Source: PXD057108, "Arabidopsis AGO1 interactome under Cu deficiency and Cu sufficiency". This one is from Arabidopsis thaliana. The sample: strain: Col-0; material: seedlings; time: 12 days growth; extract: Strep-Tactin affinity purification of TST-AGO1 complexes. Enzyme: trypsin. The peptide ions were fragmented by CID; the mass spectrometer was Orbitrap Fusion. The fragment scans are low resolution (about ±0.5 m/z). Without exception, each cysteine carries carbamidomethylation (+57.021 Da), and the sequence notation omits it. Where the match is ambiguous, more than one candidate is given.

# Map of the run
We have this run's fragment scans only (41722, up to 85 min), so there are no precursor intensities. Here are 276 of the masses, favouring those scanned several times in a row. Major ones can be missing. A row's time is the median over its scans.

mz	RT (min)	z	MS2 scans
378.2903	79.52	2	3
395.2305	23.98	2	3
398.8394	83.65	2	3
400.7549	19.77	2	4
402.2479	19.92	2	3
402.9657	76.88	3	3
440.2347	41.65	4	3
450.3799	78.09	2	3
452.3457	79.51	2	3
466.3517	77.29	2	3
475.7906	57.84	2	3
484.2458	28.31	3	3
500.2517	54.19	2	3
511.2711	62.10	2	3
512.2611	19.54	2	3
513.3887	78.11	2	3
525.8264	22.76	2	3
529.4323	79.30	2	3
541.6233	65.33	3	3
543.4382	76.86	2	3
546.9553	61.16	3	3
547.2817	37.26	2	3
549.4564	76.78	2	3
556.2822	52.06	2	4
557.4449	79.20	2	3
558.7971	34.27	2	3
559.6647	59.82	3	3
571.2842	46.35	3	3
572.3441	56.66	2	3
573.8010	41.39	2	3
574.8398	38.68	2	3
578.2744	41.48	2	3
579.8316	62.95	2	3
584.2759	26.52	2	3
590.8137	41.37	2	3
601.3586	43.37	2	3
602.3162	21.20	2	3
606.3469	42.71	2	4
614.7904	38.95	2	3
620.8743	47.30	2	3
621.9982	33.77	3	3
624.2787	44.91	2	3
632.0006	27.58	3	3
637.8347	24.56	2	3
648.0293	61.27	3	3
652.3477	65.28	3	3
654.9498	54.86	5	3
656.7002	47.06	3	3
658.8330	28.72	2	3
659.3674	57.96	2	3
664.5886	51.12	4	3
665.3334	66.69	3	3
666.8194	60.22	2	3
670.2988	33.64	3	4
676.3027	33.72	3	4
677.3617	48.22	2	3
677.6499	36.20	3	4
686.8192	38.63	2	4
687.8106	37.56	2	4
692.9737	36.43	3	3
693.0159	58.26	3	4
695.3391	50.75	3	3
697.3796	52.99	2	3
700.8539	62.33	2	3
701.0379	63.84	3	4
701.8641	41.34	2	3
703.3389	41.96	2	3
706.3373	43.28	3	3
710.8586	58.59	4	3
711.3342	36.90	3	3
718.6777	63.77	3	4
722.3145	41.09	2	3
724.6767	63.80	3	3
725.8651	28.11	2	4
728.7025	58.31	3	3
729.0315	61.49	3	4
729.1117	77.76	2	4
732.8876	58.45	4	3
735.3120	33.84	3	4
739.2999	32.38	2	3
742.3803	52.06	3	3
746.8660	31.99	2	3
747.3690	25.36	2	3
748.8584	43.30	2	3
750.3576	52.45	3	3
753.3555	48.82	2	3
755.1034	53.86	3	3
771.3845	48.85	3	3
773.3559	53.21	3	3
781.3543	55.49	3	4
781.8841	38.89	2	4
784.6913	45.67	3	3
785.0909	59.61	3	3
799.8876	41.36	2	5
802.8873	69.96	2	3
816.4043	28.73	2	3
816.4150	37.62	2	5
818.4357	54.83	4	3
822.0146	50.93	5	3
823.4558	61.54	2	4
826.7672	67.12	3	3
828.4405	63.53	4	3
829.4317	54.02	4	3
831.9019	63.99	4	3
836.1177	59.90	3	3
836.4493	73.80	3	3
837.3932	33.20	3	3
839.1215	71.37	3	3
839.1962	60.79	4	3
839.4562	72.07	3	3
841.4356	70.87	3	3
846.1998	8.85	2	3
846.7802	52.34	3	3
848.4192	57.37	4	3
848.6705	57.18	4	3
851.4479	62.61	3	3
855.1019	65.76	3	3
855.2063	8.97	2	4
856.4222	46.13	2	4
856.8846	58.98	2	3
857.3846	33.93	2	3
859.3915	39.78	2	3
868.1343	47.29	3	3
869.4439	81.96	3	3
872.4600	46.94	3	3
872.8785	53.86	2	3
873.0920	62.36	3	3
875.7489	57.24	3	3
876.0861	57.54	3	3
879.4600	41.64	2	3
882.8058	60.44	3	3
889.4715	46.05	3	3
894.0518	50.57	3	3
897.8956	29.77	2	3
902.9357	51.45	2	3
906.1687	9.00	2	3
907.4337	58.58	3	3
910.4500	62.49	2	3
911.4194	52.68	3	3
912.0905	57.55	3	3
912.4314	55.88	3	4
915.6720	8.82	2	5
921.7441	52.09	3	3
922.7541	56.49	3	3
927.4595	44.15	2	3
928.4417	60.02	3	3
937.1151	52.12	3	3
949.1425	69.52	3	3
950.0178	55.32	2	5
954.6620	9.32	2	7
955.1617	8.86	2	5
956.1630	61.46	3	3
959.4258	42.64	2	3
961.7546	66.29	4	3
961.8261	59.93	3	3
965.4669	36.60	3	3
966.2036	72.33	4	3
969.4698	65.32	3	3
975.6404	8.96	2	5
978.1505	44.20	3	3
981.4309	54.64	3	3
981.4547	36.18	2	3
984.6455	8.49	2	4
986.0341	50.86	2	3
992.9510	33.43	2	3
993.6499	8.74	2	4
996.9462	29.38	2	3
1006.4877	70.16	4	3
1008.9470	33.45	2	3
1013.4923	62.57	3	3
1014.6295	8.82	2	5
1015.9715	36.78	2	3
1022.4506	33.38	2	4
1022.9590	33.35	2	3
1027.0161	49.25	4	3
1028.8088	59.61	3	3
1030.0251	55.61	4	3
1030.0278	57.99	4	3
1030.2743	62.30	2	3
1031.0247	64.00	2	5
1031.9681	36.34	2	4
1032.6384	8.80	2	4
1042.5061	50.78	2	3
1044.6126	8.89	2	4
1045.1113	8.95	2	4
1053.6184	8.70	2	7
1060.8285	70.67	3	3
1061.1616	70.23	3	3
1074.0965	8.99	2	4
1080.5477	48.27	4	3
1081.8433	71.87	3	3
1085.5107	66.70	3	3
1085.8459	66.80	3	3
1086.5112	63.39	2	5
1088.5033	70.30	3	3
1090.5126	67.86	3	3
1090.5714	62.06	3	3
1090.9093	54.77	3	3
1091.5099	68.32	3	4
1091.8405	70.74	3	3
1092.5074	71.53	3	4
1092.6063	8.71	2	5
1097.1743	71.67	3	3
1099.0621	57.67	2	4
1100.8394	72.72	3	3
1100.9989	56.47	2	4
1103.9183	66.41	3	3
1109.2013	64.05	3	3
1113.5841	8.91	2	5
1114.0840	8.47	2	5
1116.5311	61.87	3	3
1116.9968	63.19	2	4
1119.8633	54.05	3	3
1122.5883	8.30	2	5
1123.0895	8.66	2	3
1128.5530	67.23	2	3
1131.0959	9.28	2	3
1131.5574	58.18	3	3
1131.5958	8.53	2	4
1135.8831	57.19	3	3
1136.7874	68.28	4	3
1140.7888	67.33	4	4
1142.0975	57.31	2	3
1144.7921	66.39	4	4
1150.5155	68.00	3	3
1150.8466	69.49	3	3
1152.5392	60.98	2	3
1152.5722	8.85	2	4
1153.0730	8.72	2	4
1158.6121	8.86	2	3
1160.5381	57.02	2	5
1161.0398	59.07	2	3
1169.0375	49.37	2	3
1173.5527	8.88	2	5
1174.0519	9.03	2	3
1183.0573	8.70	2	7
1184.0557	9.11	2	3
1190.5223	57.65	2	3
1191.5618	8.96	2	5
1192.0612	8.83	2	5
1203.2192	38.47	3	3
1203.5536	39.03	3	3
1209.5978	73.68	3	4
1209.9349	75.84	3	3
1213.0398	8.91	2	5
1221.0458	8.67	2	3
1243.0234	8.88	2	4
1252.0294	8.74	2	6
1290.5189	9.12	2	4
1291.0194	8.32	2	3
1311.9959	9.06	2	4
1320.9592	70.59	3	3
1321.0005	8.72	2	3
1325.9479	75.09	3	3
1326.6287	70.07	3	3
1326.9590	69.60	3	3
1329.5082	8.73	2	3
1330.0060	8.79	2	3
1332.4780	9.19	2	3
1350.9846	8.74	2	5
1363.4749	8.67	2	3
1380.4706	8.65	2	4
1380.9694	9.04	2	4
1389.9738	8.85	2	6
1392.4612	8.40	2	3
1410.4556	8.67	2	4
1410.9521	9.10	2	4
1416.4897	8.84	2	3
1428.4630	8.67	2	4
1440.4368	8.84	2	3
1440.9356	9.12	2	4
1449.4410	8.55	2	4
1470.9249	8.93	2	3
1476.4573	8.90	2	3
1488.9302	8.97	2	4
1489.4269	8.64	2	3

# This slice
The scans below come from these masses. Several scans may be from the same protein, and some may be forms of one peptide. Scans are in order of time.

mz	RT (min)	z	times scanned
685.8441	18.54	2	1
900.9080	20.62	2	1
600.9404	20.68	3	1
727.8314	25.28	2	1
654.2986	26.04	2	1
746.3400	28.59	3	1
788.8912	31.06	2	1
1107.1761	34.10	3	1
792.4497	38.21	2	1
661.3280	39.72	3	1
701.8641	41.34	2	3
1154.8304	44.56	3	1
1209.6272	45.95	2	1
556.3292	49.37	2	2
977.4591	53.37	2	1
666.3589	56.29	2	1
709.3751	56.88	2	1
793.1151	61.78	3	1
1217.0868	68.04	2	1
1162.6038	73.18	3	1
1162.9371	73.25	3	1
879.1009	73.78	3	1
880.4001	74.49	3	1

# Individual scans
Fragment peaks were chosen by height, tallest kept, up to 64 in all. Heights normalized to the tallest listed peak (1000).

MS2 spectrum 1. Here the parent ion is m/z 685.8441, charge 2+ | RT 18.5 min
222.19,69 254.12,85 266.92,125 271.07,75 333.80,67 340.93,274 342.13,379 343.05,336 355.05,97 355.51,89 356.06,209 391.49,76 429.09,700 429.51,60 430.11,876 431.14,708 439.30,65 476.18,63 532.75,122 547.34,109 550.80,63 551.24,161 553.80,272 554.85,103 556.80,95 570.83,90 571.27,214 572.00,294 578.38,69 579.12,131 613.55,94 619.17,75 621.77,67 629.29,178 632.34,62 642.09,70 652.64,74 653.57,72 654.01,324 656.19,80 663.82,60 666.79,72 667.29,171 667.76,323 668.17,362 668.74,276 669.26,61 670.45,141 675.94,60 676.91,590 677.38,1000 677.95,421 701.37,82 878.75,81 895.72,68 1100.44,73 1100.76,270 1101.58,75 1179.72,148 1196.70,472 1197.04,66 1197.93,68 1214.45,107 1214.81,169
Peak assignments: 676.91 = precursor-H2O²⁺, 1196.70 = b12, 1100.76 = y11, 1214.81 = y12, 551.24 = y11²⁺, 1179.72 = b12-NH3, 670.45 = b7, 613.55 = b6, 254.12 = b2-NH3, 701.37 = y6, 1101.58 = y11 M+1, 652.64 = b7-H2O, 895.72 = b9
Rank 1: RNPTGSGPQSVDR
How sure: almost certain
Not ruled out: none found
Source protein: La-related protein 1C (LARP1C, Q94K80)

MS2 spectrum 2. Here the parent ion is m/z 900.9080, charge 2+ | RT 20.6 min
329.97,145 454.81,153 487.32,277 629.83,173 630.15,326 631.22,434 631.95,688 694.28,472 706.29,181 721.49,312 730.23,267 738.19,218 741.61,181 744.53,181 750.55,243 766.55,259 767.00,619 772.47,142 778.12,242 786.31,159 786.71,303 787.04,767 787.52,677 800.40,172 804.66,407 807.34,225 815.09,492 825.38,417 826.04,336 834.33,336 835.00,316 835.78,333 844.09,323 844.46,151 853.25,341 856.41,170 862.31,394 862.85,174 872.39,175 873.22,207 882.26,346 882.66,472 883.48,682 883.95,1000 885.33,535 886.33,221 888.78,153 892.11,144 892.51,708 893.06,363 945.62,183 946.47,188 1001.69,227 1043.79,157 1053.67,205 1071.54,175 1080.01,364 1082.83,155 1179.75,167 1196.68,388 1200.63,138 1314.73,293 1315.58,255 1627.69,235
Peak assignments: 1196.68 = y11, 844.09 = y16²⁺, 1314.73 = b13, 487.32 = y4, 730.23 = y6, 1315.58 = b13 M+1, 945.62 = y9, 706.29 = y13²⁺ or b14²⁺, 1071.54 = b11, 856.41 = b8, 892.11 = precursor-H2O²⁺, 1200.63 = b12
Rank 1: NGFASQNHGGTENPSQR
How sure: almost certain
Not ruled out: none found
Source protein: La-related protein 1C (LARP1C, Q94K80)

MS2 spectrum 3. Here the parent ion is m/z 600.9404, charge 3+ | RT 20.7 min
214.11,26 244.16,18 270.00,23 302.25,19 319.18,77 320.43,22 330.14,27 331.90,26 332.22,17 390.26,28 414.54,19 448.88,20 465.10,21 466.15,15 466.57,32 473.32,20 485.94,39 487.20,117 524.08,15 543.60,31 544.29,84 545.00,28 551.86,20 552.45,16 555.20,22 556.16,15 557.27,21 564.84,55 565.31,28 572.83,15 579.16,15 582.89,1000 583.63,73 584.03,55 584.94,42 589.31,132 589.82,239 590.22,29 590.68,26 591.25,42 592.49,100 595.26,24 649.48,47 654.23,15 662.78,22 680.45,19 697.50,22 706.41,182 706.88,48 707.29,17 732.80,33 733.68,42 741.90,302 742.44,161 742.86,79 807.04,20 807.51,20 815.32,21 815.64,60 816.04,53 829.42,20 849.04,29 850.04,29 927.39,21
Peak assignments: 741.90 = y14²⁺, 589.82 = y11-H2O²⁺, 706.41 = b14²⁺ or y13²⁺, 487.20 = y4, 544.29 = y15³⁺, 319.18 = b3, 485.94 = b10²⁺, 662.78 = y12²⁺
Rank 1: NGFASQNHGGTENPSQR
How sure: almost certain
Not ruled out: none found
Source protein: La-related protein 1C (LARP1C, Q94K80)

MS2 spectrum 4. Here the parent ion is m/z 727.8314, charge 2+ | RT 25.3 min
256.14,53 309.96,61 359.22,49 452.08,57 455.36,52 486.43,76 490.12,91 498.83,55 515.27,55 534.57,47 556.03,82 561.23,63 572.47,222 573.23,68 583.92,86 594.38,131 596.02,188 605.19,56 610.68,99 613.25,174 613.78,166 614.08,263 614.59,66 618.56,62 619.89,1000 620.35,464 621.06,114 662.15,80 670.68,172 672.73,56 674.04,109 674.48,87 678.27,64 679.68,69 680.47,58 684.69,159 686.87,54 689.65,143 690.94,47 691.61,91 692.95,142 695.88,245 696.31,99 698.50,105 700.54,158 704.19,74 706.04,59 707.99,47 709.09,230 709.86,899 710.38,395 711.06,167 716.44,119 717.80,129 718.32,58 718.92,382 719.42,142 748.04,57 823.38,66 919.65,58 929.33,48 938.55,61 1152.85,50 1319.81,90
Peak assignments: 619.89 = y12²⁺, 718.92 = precursor-H2O²⁺, 684.69 = y13²⁺, 561.23 = y5-NH3, 515.27 = b5
Rank 1: SEPNSSFAGSTSQR
How sure: highly likely
Not ruled out: none found
Source protein: Kinesin-like protein KIN-13A (KIN13A, Q940B8)

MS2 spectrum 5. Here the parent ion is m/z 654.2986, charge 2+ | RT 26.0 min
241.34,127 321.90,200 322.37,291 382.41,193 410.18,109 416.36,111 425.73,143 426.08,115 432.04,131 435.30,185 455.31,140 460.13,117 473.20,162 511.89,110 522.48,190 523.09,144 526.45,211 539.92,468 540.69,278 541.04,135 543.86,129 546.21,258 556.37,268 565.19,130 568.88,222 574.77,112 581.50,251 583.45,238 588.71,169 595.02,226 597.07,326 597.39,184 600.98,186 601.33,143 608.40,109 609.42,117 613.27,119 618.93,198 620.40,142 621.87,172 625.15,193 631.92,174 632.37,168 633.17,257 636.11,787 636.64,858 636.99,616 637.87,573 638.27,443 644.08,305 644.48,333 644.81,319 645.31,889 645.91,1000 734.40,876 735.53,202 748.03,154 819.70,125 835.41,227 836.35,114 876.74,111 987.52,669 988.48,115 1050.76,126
Peak assignments: 645.31 = precursor-H2O²⁺, 734.40 = y6, 583.45 = y10²⁺, 835.41 = y7, 735.53 = y6 M+1, 618.93 = y11²⁺, 435.30 = y3, 473.20 = b5, 455.31 = b5-H2O, 836.35 = y7 M+1
Rank 1: AADNTTPDSYPR
How sure: almost certain
Not ruled out: none found
Source protein: Paired amphipathic helix protein Sin3-like 6 (SNL6, Q9XIK6)

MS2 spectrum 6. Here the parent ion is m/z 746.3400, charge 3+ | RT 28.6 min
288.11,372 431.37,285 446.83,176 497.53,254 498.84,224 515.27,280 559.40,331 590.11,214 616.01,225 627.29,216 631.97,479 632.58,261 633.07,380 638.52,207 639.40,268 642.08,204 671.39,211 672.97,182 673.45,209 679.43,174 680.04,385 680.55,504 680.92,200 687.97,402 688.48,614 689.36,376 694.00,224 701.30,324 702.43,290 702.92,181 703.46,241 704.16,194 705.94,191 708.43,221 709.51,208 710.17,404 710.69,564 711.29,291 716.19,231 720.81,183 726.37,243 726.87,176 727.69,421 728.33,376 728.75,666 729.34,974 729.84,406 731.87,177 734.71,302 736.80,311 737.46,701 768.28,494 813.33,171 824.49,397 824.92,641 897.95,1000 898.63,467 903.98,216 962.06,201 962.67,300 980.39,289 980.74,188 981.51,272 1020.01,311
Peak assignments: 897.95 = y15²⁺, 768.28 = y13²⁺, 687.97 = y12²⁺, 824.49 = y14²⁺, 680.04 = y17³⁺, 559.40 = y10²⁺, 701.30 = b12²⁺, 980.39 = y9, 431.37 = y4, 639.40 = y11²⁺, 708.43 = y6, 903.98 = b15²⁺, 590.11 = b5, 962.06 = y16²⁺
Rank 1: AENKFLCPCHGSQYNAQGR
How sure: almost certain
Not ruled out: none found
Source protein: Cytochrome b6-f complex iron-sulfur subunit, chloroplastic (petC, Q9ZR03)

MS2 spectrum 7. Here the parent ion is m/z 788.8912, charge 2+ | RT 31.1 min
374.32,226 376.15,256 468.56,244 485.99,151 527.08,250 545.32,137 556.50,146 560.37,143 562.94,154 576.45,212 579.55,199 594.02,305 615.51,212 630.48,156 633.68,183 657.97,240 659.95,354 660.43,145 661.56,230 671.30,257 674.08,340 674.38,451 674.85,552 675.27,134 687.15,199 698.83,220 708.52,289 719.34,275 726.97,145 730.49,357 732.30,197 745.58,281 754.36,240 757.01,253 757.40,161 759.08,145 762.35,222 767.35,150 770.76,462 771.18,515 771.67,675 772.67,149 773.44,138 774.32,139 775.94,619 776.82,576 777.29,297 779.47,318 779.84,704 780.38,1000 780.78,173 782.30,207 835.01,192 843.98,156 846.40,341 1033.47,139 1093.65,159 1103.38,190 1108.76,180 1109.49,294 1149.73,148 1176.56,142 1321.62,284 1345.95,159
Peak assignments: 779.84 = precursor-H2O²⁺, 659.95 = y13²⁺, 745.58 = y15²⁺ or b8, 719.34 = y7, 376.15 = y4, 527.08 = b6-H2O, 560.37 = y11²⁺, 545.32 = b6
Rank 1: SNGQASSLLQSQGSGR
How sure: about even
Not ruled out: none found
Source protein: AUGMIN subunit 6 (AUG6, Q94BP7), if the peptide is right

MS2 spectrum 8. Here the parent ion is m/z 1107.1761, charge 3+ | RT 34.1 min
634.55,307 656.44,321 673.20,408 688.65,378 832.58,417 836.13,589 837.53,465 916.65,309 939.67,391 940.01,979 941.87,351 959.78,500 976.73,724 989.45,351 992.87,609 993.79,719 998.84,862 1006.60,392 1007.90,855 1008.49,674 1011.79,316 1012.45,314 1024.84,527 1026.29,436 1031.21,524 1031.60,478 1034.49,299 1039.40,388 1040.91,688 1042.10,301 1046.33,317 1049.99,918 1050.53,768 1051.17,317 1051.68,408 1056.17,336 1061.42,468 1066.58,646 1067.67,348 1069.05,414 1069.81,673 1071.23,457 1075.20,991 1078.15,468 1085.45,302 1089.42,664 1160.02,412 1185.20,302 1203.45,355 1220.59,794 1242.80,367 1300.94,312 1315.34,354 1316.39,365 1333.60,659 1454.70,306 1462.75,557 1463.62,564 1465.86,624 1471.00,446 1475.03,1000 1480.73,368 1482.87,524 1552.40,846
Peak assignments: 1462.75 = y28²⁺, 837.53 = b8, 673.20 = y6, 1480.73 = y14
Rank 1: KAPVPQSEPEEVSLSSSSSSSSSENEGNEPTR
How sure: about even
Not ruled out: none found
Source protein: HVA22-like protein i (HVA22I, Q8LE10), if the peptide is right

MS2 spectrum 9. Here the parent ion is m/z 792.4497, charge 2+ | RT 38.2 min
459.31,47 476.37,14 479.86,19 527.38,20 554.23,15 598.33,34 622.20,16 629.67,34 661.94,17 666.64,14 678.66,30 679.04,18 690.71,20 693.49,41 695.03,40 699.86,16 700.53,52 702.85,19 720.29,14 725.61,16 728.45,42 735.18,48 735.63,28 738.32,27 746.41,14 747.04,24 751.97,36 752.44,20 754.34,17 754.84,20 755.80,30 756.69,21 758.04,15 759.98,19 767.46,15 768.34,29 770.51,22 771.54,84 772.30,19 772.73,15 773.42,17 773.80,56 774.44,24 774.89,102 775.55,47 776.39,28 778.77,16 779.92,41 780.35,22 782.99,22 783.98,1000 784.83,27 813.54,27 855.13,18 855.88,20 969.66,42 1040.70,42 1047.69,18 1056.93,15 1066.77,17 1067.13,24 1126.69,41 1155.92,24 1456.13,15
Peak assignments: 771.54 = b8, 700.53 = y7, 459.31 = y4, 1040.70 = y11, 728.45 = y15²⁺, 969.66 = y10, 598.33 = b6-NH3, 813.54 = y8, 527.38 = b5-NH3
Rank 1: QATKDAGVIAGLNVAR
How sure: almost certain
Not ruled out: none found
Source protein: Heat shock 70 kDa protein BIP2 (BIP2, Q39043) (or a close relative)

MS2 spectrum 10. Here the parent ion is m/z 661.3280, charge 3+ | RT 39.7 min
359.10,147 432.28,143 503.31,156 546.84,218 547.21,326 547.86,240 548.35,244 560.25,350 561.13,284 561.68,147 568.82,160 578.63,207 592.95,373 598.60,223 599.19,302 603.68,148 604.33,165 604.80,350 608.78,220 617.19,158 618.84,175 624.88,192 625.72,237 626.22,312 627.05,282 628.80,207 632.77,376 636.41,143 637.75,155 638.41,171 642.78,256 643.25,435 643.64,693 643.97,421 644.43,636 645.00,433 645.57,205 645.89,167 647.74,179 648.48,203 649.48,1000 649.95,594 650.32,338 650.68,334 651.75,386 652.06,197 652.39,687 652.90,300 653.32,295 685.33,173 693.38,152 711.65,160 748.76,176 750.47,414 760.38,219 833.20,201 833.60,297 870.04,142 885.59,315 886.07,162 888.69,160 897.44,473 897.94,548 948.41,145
Peak assignments: 649.48 = y11²⁺, 897.94 = y15²⁺, 750.47 = y6, 560.25 = b10²⁺ or y4-H2O, 833.20 = y14²⁺, 685.33 = b6, 693.38 = y5, 432.28 = y3-H2O or y7²⁺
Rank 1: STEETHYVTALGDQFKR
How sure: almost certain
Not ruled out: none found
Source protein: hypothetical protein (At5g12120, A0A178U7T2)

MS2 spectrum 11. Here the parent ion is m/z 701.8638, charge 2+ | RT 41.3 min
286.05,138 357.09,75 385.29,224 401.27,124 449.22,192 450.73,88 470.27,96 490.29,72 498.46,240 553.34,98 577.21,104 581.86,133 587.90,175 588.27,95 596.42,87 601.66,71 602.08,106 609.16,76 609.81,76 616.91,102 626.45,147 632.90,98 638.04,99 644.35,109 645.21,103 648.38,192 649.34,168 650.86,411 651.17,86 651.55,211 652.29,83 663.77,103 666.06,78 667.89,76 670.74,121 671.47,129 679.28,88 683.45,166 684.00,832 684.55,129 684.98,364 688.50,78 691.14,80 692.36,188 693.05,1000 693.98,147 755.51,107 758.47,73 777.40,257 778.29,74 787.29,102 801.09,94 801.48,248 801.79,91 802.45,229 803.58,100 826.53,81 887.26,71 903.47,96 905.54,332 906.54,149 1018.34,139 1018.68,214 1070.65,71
Peak assignments: 693.05 = precursor-H2O²⁺, 905.54 = y9, 777.40 = y8, 498.46 = b5, 385.29 = b4, 1018.68 = y10, 648.38 = y7, 449.22 = y5, 906.54 = y9 M+1, 626.45 = b6, 286.05 = b3, 755.51 = b7, 577.21 = y6, 616.91 = y12²⁺, 470.27 = a5, 826.53 = b8, 609.16 = b6-NH3, 357.09 = a4, 778.29 = y8 M+1, 1070.65 = a11
Rank 1: GLDVIQQ[Deamidated]AQSGTGK
How sure: highly likely
Not ruled out: none found
Source protein: Eukaryotic initiation factor 4A-1 (EIF4A1, P41376) (or a close relative)

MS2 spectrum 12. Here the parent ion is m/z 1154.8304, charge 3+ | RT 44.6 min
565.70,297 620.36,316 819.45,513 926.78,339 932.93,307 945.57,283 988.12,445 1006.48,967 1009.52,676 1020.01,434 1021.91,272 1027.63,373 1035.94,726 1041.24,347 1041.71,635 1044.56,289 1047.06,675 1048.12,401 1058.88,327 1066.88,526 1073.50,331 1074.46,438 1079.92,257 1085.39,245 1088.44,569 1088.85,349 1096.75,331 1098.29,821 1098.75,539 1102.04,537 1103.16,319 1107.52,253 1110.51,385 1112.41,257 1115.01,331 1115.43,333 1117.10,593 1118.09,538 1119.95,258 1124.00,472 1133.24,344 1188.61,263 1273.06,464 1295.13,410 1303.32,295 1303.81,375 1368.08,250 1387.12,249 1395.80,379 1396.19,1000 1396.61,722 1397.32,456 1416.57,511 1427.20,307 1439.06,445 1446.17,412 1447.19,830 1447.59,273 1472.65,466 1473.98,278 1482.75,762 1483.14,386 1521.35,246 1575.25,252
Peak assignments: 1006.48 = y18²⁺, 1088.44 = b11, 819.45 = y7, 1416.57 = b27²⁺, 1446.17 = y26²⁺, 1395.80 = y25²⁺, 1115.43 = b21²⁺, 932.93 = y17²⁺, 1303.32 = y23²⁺, 945.57 = a10, 1079.92 = y19²⁺
Rank 1: SLNGEATGQDDESFFDSDQQGDDGKSTELNQK
How sure: highly likely
Not ruled out: none found
Source protein: Peroxisomal and mitochondrial division factor 2 (PMD2, Q9SHJ6)

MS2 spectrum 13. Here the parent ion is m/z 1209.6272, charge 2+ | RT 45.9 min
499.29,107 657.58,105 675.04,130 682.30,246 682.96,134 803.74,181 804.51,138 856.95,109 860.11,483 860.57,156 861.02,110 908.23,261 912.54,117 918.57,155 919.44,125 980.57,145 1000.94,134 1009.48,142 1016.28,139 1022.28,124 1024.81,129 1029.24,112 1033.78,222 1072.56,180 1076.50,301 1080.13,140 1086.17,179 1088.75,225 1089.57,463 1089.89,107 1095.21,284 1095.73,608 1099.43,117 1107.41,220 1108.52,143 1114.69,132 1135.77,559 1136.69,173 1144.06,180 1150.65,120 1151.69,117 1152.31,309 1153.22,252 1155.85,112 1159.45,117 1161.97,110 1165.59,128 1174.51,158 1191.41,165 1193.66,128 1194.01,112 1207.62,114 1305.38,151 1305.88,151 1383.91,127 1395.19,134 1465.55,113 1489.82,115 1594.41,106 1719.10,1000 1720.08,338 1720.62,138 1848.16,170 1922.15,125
Peak assignments: 1719.10 = y16, 860.11 = y16²⁺, 1720.08 = y16 M+1, 803.74 = y7, 1848.16 = y17, 1174.51 = y22²⁺, 918.57 = y8, 1114.69 = b11, 1024.81 = y19²⁺, 1383.91 = b14-H2O, 657.58 = y6-H2O
Rank 1: AAVETVEPTTDSSIVDKSVNSIR
How sure: highly likely
Not ruled out: none found
Source protein: Transketolase-1, chloroplastic (TKL-1, Q8RWV0)

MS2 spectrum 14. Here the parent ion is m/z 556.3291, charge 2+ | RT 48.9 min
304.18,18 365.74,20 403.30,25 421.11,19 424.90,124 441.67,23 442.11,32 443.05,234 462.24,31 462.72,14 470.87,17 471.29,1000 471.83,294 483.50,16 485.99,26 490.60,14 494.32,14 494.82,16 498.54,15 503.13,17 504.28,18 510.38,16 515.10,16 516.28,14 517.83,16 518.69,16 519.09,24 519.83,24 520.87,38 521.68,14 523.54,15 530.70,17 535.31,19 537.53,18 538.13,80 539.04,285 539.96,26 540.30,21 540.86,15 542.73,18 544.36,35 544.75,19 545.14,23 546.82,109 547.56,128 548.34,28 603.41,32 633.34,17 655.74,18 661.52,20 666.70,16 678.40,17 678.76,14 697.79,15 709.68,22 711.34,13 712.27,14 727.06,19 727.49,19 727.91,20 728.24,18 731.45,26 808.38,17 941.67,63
Peak assignments: 471.29 = y8²⁺, 547.56 = precursor-H2O²⁺, 941.67 = y8, 603.41 = y5, 731.45 = y6, 403.30 = y3
Rank 1: GIPLQSIVER
How sure: almost certain
Not ruled out: none found
Source protein: Zinc finger CCCH domain-containing protein 16 (CG1, Q9FWS3)

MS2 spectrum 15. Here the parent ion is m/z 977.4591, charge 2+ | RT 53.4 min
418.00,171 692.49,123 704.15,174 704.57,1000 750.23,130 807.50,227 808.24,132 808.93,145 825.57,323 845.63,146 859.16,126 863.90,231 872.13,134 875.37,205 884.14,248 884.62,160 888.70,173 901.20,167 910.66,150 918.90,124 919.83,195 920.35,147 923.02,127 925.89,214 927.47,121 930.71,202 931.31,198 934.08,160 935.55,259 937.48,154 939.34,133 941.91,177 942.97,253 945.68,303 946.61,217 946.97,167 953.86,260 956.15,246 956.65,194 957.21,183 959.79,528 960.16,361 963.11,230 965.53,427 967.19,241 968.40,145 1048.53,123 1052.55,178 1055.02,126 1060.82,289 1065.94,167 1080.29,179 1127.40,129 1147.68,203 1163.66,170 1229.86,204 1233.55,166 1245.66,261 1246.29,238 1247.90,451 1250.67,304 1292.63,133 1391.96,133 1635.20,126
Peak assignments: 704.57 = y6, 1250.67 = b11, 945.68 = y8-H2O, 1060.82 = y9, 807.50 = b7, 1147.68 = y10, 1233.55 = b11-NH3, 934.08 = y16²⁺, 692.49 = b6
Rank 1: SPTNYEDSPQMPFIATR
How sure: highly likely
Not ruled out: none found
Source protein: Shewanella-like protein phosphatase 1 (SLP1, Q8L774)

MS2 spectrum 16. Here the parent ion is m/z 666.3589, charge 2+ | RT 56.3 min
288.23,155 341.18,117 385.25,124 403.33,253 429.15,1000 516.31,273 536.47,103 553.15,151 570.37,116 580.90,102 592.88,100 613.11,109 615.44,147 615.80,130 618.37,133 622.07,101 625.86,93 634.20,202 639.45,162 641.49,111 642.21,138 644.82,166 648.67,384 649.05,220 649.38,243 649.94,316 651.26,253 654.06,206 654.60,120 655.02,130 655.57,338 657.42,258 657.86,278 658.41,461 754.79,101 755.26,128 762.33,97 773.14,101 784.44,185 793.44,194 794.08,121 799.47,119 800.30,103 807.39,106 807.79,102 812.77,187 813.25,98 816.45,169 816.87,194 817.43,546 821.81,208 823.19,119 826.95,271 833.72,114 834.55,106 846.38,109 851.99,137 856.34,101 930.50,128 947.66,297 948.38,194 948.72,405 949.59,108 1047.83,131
Peak assignments: 947.66 = y8, 516.31 = y4, 657.42 = precursor-H2O²⁺, 403.33 = y3, 816.45 = b8, 288.23 = y2, 615.44 = y5, 385.25 = b4, 799.47 = b8-NH3, 570.37 = b6, 833.72 = y7, 580.90 = y10²⁺
Rank 1: GNNVNAFVLDLR
How sure: almost certain
Not ruled out: none found
Source protein: Carboxyl-terminal-processing peptidase 2, chloroplastic (CTPA2, O23614)

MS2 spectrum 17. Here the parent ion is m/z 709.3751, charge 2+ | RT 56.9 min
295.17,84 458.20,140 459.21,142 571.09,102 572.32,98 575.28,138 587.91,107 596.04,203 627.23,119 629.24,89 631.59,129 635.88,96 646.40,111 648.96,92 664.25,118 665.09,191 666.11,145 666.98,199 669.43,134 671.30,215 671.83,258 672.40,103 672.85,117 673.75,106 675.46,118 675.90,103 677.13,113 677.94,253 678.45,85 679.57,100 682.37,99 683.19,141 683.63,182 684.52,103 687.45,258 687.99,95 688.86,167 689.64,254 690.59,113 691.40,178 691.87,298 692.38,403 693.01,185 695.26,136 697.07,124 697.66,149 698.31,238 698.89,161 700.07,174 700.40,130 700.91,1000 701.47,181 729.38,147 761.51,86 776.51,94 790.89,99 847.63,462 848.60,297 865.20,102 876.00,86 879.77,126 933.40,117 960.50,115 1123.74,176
Peak assignments: 847.63 = y9, 848.60 = y9 M+1, 689.64 = y7, 1123.74 = y11, 729.38 = b6, 458.20 = b3, 700.40 = precursor-H2O²⁺, 960.50 = y10, 690.59 = y7 M+1, 295.17 = b2
Rank 1: FFYLGTPASLSSK
How sure: almost certain
Not ruled out: none found
Source protein: Uncharacterized protein At1g21370 (Q84W62)

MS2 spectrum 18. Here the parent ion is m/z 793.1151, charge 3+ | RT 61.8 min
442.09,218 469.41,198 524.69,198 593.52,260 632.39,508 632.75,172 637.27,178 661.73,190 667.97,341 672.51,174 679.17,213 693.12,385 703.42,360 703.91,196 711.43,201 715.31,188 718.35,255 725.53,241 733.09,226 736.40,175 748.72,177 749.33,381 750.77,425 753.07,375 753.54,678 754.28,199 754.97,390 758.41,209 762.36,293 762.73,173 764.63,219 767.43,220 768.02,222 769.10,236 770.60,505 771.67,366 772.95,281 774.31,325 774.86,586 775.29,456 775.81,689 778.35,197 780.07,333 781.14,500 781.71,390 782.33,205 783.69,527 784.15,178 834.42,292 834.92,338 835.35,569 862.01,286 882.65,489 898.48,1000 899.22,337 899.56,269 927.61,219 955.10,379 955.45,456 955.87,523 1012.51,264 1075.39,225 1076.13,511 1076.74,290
Peak assignments: 898.48 = y16²⁺, 1076.13 = y19²⁺, 632.39 = y11²⁺, 955.10 = y17²⁺ or b17²⁺, 753.07 = y14²⁺, 703.42 = y13²⁺, 667.97 = y12²⁺, 834.92 = y15²⁺, 764.63 = b14²⁺
Rank 1: ILEILQYVAAQSTPRPQPPQK
How sure: almost certain
Not ruled out: none found
Source protein: HVA22-like protein i (HVA22I, Q8LE10)

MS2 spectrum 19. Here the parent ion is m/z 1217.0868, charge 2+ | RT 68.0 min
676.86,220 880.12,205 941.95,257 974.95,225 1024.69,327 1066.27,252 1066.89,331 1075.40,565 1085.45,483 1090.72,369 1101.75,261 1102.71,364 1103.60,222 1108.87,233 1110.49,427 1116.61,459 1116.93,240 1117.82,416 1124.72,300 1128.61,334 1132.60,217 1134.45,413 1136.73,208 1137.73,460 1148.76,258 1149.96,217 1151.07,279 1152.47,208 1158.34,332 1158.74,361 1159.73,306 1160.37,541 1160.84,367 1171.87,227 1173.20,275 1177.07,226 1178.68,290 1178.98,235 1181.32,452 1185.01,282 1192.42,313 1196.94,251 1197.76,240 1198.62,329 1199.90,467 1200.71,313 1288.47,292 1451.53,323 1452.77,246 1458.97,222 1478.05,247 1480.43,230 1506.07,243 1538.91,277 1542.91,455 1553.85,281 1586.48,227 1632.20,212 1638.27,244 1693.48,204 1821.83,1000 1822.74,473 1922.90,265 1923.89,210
Peak assignments: 1821.83 = y15, 1075.40 = y18²⁺, 1822.74 = y15 M+1, 1116.61 = y9, 1160.84 = y20²⁺, 1451.53 = y12, 1288.47 = y11, 1922.90 = y16
Rank 1: IGILNTPSWYTAGEQEYFTDK
How sure: highly likely
Not ruled out: none found
Source protein: Photosystem I chlorophyll a/b-binding protein 2, chloroplastic (LHCA2, Q9SYW8)

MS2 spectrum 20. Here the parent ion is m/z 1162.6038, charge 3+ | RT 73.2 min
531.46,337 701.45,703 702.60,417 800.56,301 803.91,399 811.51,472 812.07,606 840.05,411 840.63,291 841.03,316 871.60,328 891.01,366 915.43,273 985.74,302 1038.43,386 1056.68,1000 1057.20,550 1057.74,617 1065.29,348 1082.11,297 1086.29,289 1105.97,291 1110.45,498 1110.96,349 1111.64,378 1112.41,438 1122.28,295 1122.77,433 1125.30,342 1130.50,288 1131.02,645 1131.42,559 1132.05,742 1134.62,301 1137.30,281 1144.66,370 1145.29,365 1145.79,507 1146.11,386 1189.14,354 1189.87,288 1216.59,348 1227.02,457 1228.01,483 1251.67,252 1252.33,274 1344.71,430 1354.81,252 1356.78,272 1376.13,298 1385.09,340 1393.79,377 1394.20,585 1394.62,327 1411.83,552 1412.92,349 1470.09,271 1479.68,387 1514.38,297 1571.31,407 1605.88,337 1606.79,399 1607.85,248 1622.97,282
Peak assignments: 1056.68 = y11, 701.45 = y7, 1411.83 = y15, 1110.45 = b10, 811.51 = y17²⁺, 702.60 = y7 M+1, 840.05 = y18²⁺, 1038.43 = b20²⁺, 1189.14 = y25²⁺, 1412.92 = y15 M+1, 1605.88 = b33²⁺ or b15, 531.46 = y5, 871.60 = y9, 985.74 = y10, 800.56 = y8, 1130.50 = b22²⁺, 1354.81 = y14
Rank 1: TPGHPENFETPGIEVTTGPLGQGIANAVGLALAEK
How sure: highly likely
Not ruled out: none found
Source protein: Transketolase-1, chloroplastic (TKL-1, Q8RWV0)

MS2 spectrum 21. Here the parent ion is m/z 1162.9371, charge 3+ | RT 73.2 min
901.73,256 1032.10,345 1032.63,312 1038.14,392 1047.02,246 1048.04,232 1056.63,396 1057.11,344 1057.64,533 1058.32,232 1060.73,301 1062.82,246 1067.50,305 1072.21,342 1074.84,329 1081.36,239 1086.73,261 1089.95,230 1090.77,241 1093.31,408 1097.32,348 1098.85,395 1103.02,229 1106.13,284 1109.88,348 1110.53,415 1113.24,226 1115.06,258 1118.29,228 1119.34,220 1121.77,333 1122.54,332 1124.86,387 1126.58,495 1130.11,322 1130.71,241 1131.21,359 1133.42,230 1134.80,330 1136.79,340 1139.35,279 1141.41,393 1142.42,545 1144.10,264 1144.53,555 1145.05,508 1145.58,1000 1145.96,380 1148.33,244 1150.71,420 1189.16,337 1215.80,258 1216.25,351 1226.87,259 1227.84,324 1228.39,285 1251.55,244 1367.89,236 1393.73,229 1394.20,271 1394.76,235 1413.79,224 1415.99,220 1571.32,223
Peak assignments: 1110.53 = b10, 1056.63 = y11, 1038.14 = b20²⁺, 1131.21 = b22²⁺, 1216.25 = b24²⁺, 1189.16 = y25²⁺, 1226.87 = y13, 1251.55 = b25²⁺, 1394.76 = y15-H2O, 1393.73 = b28²⁺
Rank 1: TPGHPENFETPGIEVTTGPLGQ[Deamidated]GIANAVGLALAEK
How sure: less likely
Not ruled out: TPGHPENFETPGIEVTTGPLGQGIAN[Deamidated]AVGLALAEK (less likely); TPGHPENFETPGIEVTTGPLGQGIANAVGLALAEK picked at isotope +1 (less likely)
Source protein: Transketolase-1, chloroplastic (TKL-1, Q8RWV0), if the peptide is right

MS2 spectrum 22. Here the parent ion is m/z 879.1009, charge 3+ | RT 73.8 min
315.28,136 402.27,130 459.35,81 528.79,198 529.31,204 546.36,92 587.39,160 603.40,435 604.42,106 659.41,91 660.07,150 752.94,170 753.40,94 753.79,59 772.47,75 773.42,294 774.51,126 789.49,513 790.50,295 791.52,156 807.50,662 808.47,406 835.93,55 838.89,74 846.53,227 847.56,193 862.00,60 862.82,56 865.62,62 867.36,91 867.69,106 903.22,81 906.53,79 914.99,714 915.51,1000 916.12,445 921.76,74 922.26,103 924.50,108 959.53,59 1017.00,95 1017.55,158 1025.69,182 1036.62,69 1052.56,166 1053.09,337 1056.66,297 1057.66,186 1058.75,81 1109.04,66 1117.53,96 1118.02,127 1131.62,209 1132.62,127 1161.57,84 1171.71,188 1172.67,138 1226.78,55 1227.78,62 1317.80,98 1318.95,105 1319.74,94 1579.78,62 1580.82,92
Peak assignments: 914.99 = y18²⁺, 807.50 = b8, 789.49 = y8, 603.40 = y7, 808.47 = b8 M+1, 1056.66 = y11, 846.53 = y9, 1131.62 = b12, 529.31 = y6-NH3, 528.79 = y11²⁺, 1171.71 = y12, 1057.66 = y11 M+1, 752.94 = y14²⁺, 587.39 = b6, 660.07 = y13²⁺, 1172.67 = y12 M+1, 315.28 = y3, 402.27 = y4, 1132.62 = b12 M+1, 1118.02 = b22²⁺, 604.42 = y7 M+1, 1317.80 = b13, 1017.00 = b19²⁺, 546.36 = y6, 659.41 = b13²⁺, 459.35 = y5, 772.47 = y8-NH3, 838.89 = b16²⁺, 1036.62 = b20-H2O²⁺, 1579.78 = b15, 959.53 = y10
Rank 1: LTGTDVGYPGGLWFDPLGWGSGSPAK
How sure: almost certain
Not ruled out: none found
Source protein: Photosystem I chlorophyll a/b-binding protein 2, chloroplastic (LHCA2, Q9SYW8)

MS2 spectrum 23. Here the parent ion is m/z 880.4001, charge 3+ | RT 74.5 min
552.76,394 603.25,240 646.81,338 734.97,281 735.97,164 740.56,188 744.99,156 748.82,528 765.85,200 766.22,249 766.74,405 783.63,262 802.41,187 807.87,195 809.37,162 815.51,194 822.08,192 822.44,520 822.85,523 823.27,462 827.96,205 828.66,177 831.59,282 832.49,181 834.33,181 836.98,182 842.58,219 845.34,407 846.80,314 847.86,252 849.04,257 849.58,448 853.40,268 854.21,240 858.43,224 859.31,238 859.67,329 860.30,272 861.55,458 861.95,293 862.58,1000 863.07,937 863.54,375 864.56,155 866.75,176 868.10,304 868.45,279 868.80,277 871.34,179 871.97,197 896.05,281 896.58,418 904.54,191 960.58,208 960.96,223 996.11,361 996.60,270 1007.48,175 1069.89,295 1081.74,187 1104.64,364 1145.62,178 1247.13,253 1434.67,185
Peak assignments: 748.82 = y17²⁺, 822.85 = y18²⁺, 849.58 = b8, 552.76 = y13²⁺, 1104.64 = y13, 996.11 = y21²⁺, 646.81 = y15²⁺, 1069.89 = y22²⁺, 896.05 = y19²⁺, 860.30 = y11, 996.60 = b9, 603.25 = y14²⁺, 960.58 = y20²⁺, 1434.67 = b13, 1007.48 = y12
Rank 1: SADDIFAEFFGFSTPFGGGGGGTGGQR
How sure: highly likely
Not ruled out: none found
Source protein: hypothetical protein (At4g28480, A0A178V4Q1)

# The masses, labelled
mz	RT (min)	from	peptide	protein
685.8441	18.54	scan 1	RNPTGSGPQSVDR	LARP1C
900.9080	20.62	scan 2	NGFASQNHGGTENPSQR	LARP1C
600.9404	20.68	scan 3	NGFASQNHGGTENPSQR	LARP1C
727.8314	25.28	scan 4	SEPNSSFAGSTSQR	KIN13A
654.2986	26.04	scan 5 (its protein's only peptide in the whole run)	AADNTTPDSYPR	SNL6 (rests on one peptide)
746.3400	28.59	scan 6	AENKFLCPCHGSQYNAQGR	petC
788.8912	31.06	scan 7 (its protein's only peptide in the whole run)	SNGQASSLLQSQGSGR (uncertain)	AUG6, if the peptide is right (rests on one peptide)
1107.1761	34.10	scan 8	KAPVPQSEPEEVSLSSSSSSSSSENEGNEPTR (uncertain)	HVA22I, if the peptide is right
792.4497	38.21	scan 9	QATKDAGVIAGLNVAR	BIP2 (or a close relative)
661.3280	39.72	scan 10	STEETHYVTALGDQFKR	hypothetical protein (A0A178U7T2)
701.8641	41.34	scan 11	GLDVIQQ[Deamidated]AQSGTGK	EIF4A1 (or a close relative)
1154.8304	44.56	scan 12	SLNGEATGQDDESFFDSDQQGDDGKSTELNQK	PMD2
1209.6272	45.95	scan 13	AAVETVEPTTDSSIVDKSVNSIR	TKL-1
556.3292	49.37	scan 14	GIPLQSIVER	CG1
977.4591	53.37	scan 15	SPTNYEDSPQMPFIATR	SLP1
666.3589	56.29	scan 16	GNNVNAFVLDLR	CTPA2
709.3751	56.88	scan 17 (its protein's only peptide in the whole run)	FFYLGTPASLSSK	Uncharacterized protein At1g21370 (Q84W62) (rests on one peptide)
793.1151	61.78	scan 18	ILEILQYVAAQSTPRPQPPQK	HVA22I
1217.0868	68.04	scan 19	IGILNTPSWYTAGEQEYFTDK	LHCA2
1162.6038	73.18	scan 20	TPGHPENFETPGIEVTTGPLGQGIANAVGLALAEK	TKL-1
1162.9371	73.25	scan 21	TPGHPENFETPGIEVTTGPLGQ[Deamidated]GIANAVGLALAEK (only a guess)	TKL-1, if the peptide is right
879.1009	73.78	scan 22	LTGTDVGYPGGLWFDPLGWGSGSPAK	LHCA2
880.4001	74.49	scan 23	SADDIFAEFFGFSTPFGGGGGGTGGQR	hypothetical protein (A0A178V4Q1)

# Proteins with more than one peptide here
- Scans 1, 2 and 3: 2 peptides of La-related protein 1C (LARP1C, Q94K80). These scans cover residues 244-260 and 453-465 of its 523 residues.
- Scans 13 and 20: 2 peptides of Transketolase-1, chloroplastic (TKL-1, Q8RWV0). These scans cover residues 67-89 and 175-209 of its 741 residues. Scan 21 may belong here too.
- Scans 19 and 22: 2 peptides of Photosystem I chlorophyll a/b-binding protein 2, chloroplastic (LHCA2, Q9SYW8). These scans cover residues 117-137 and 176-201 of its 257 residues.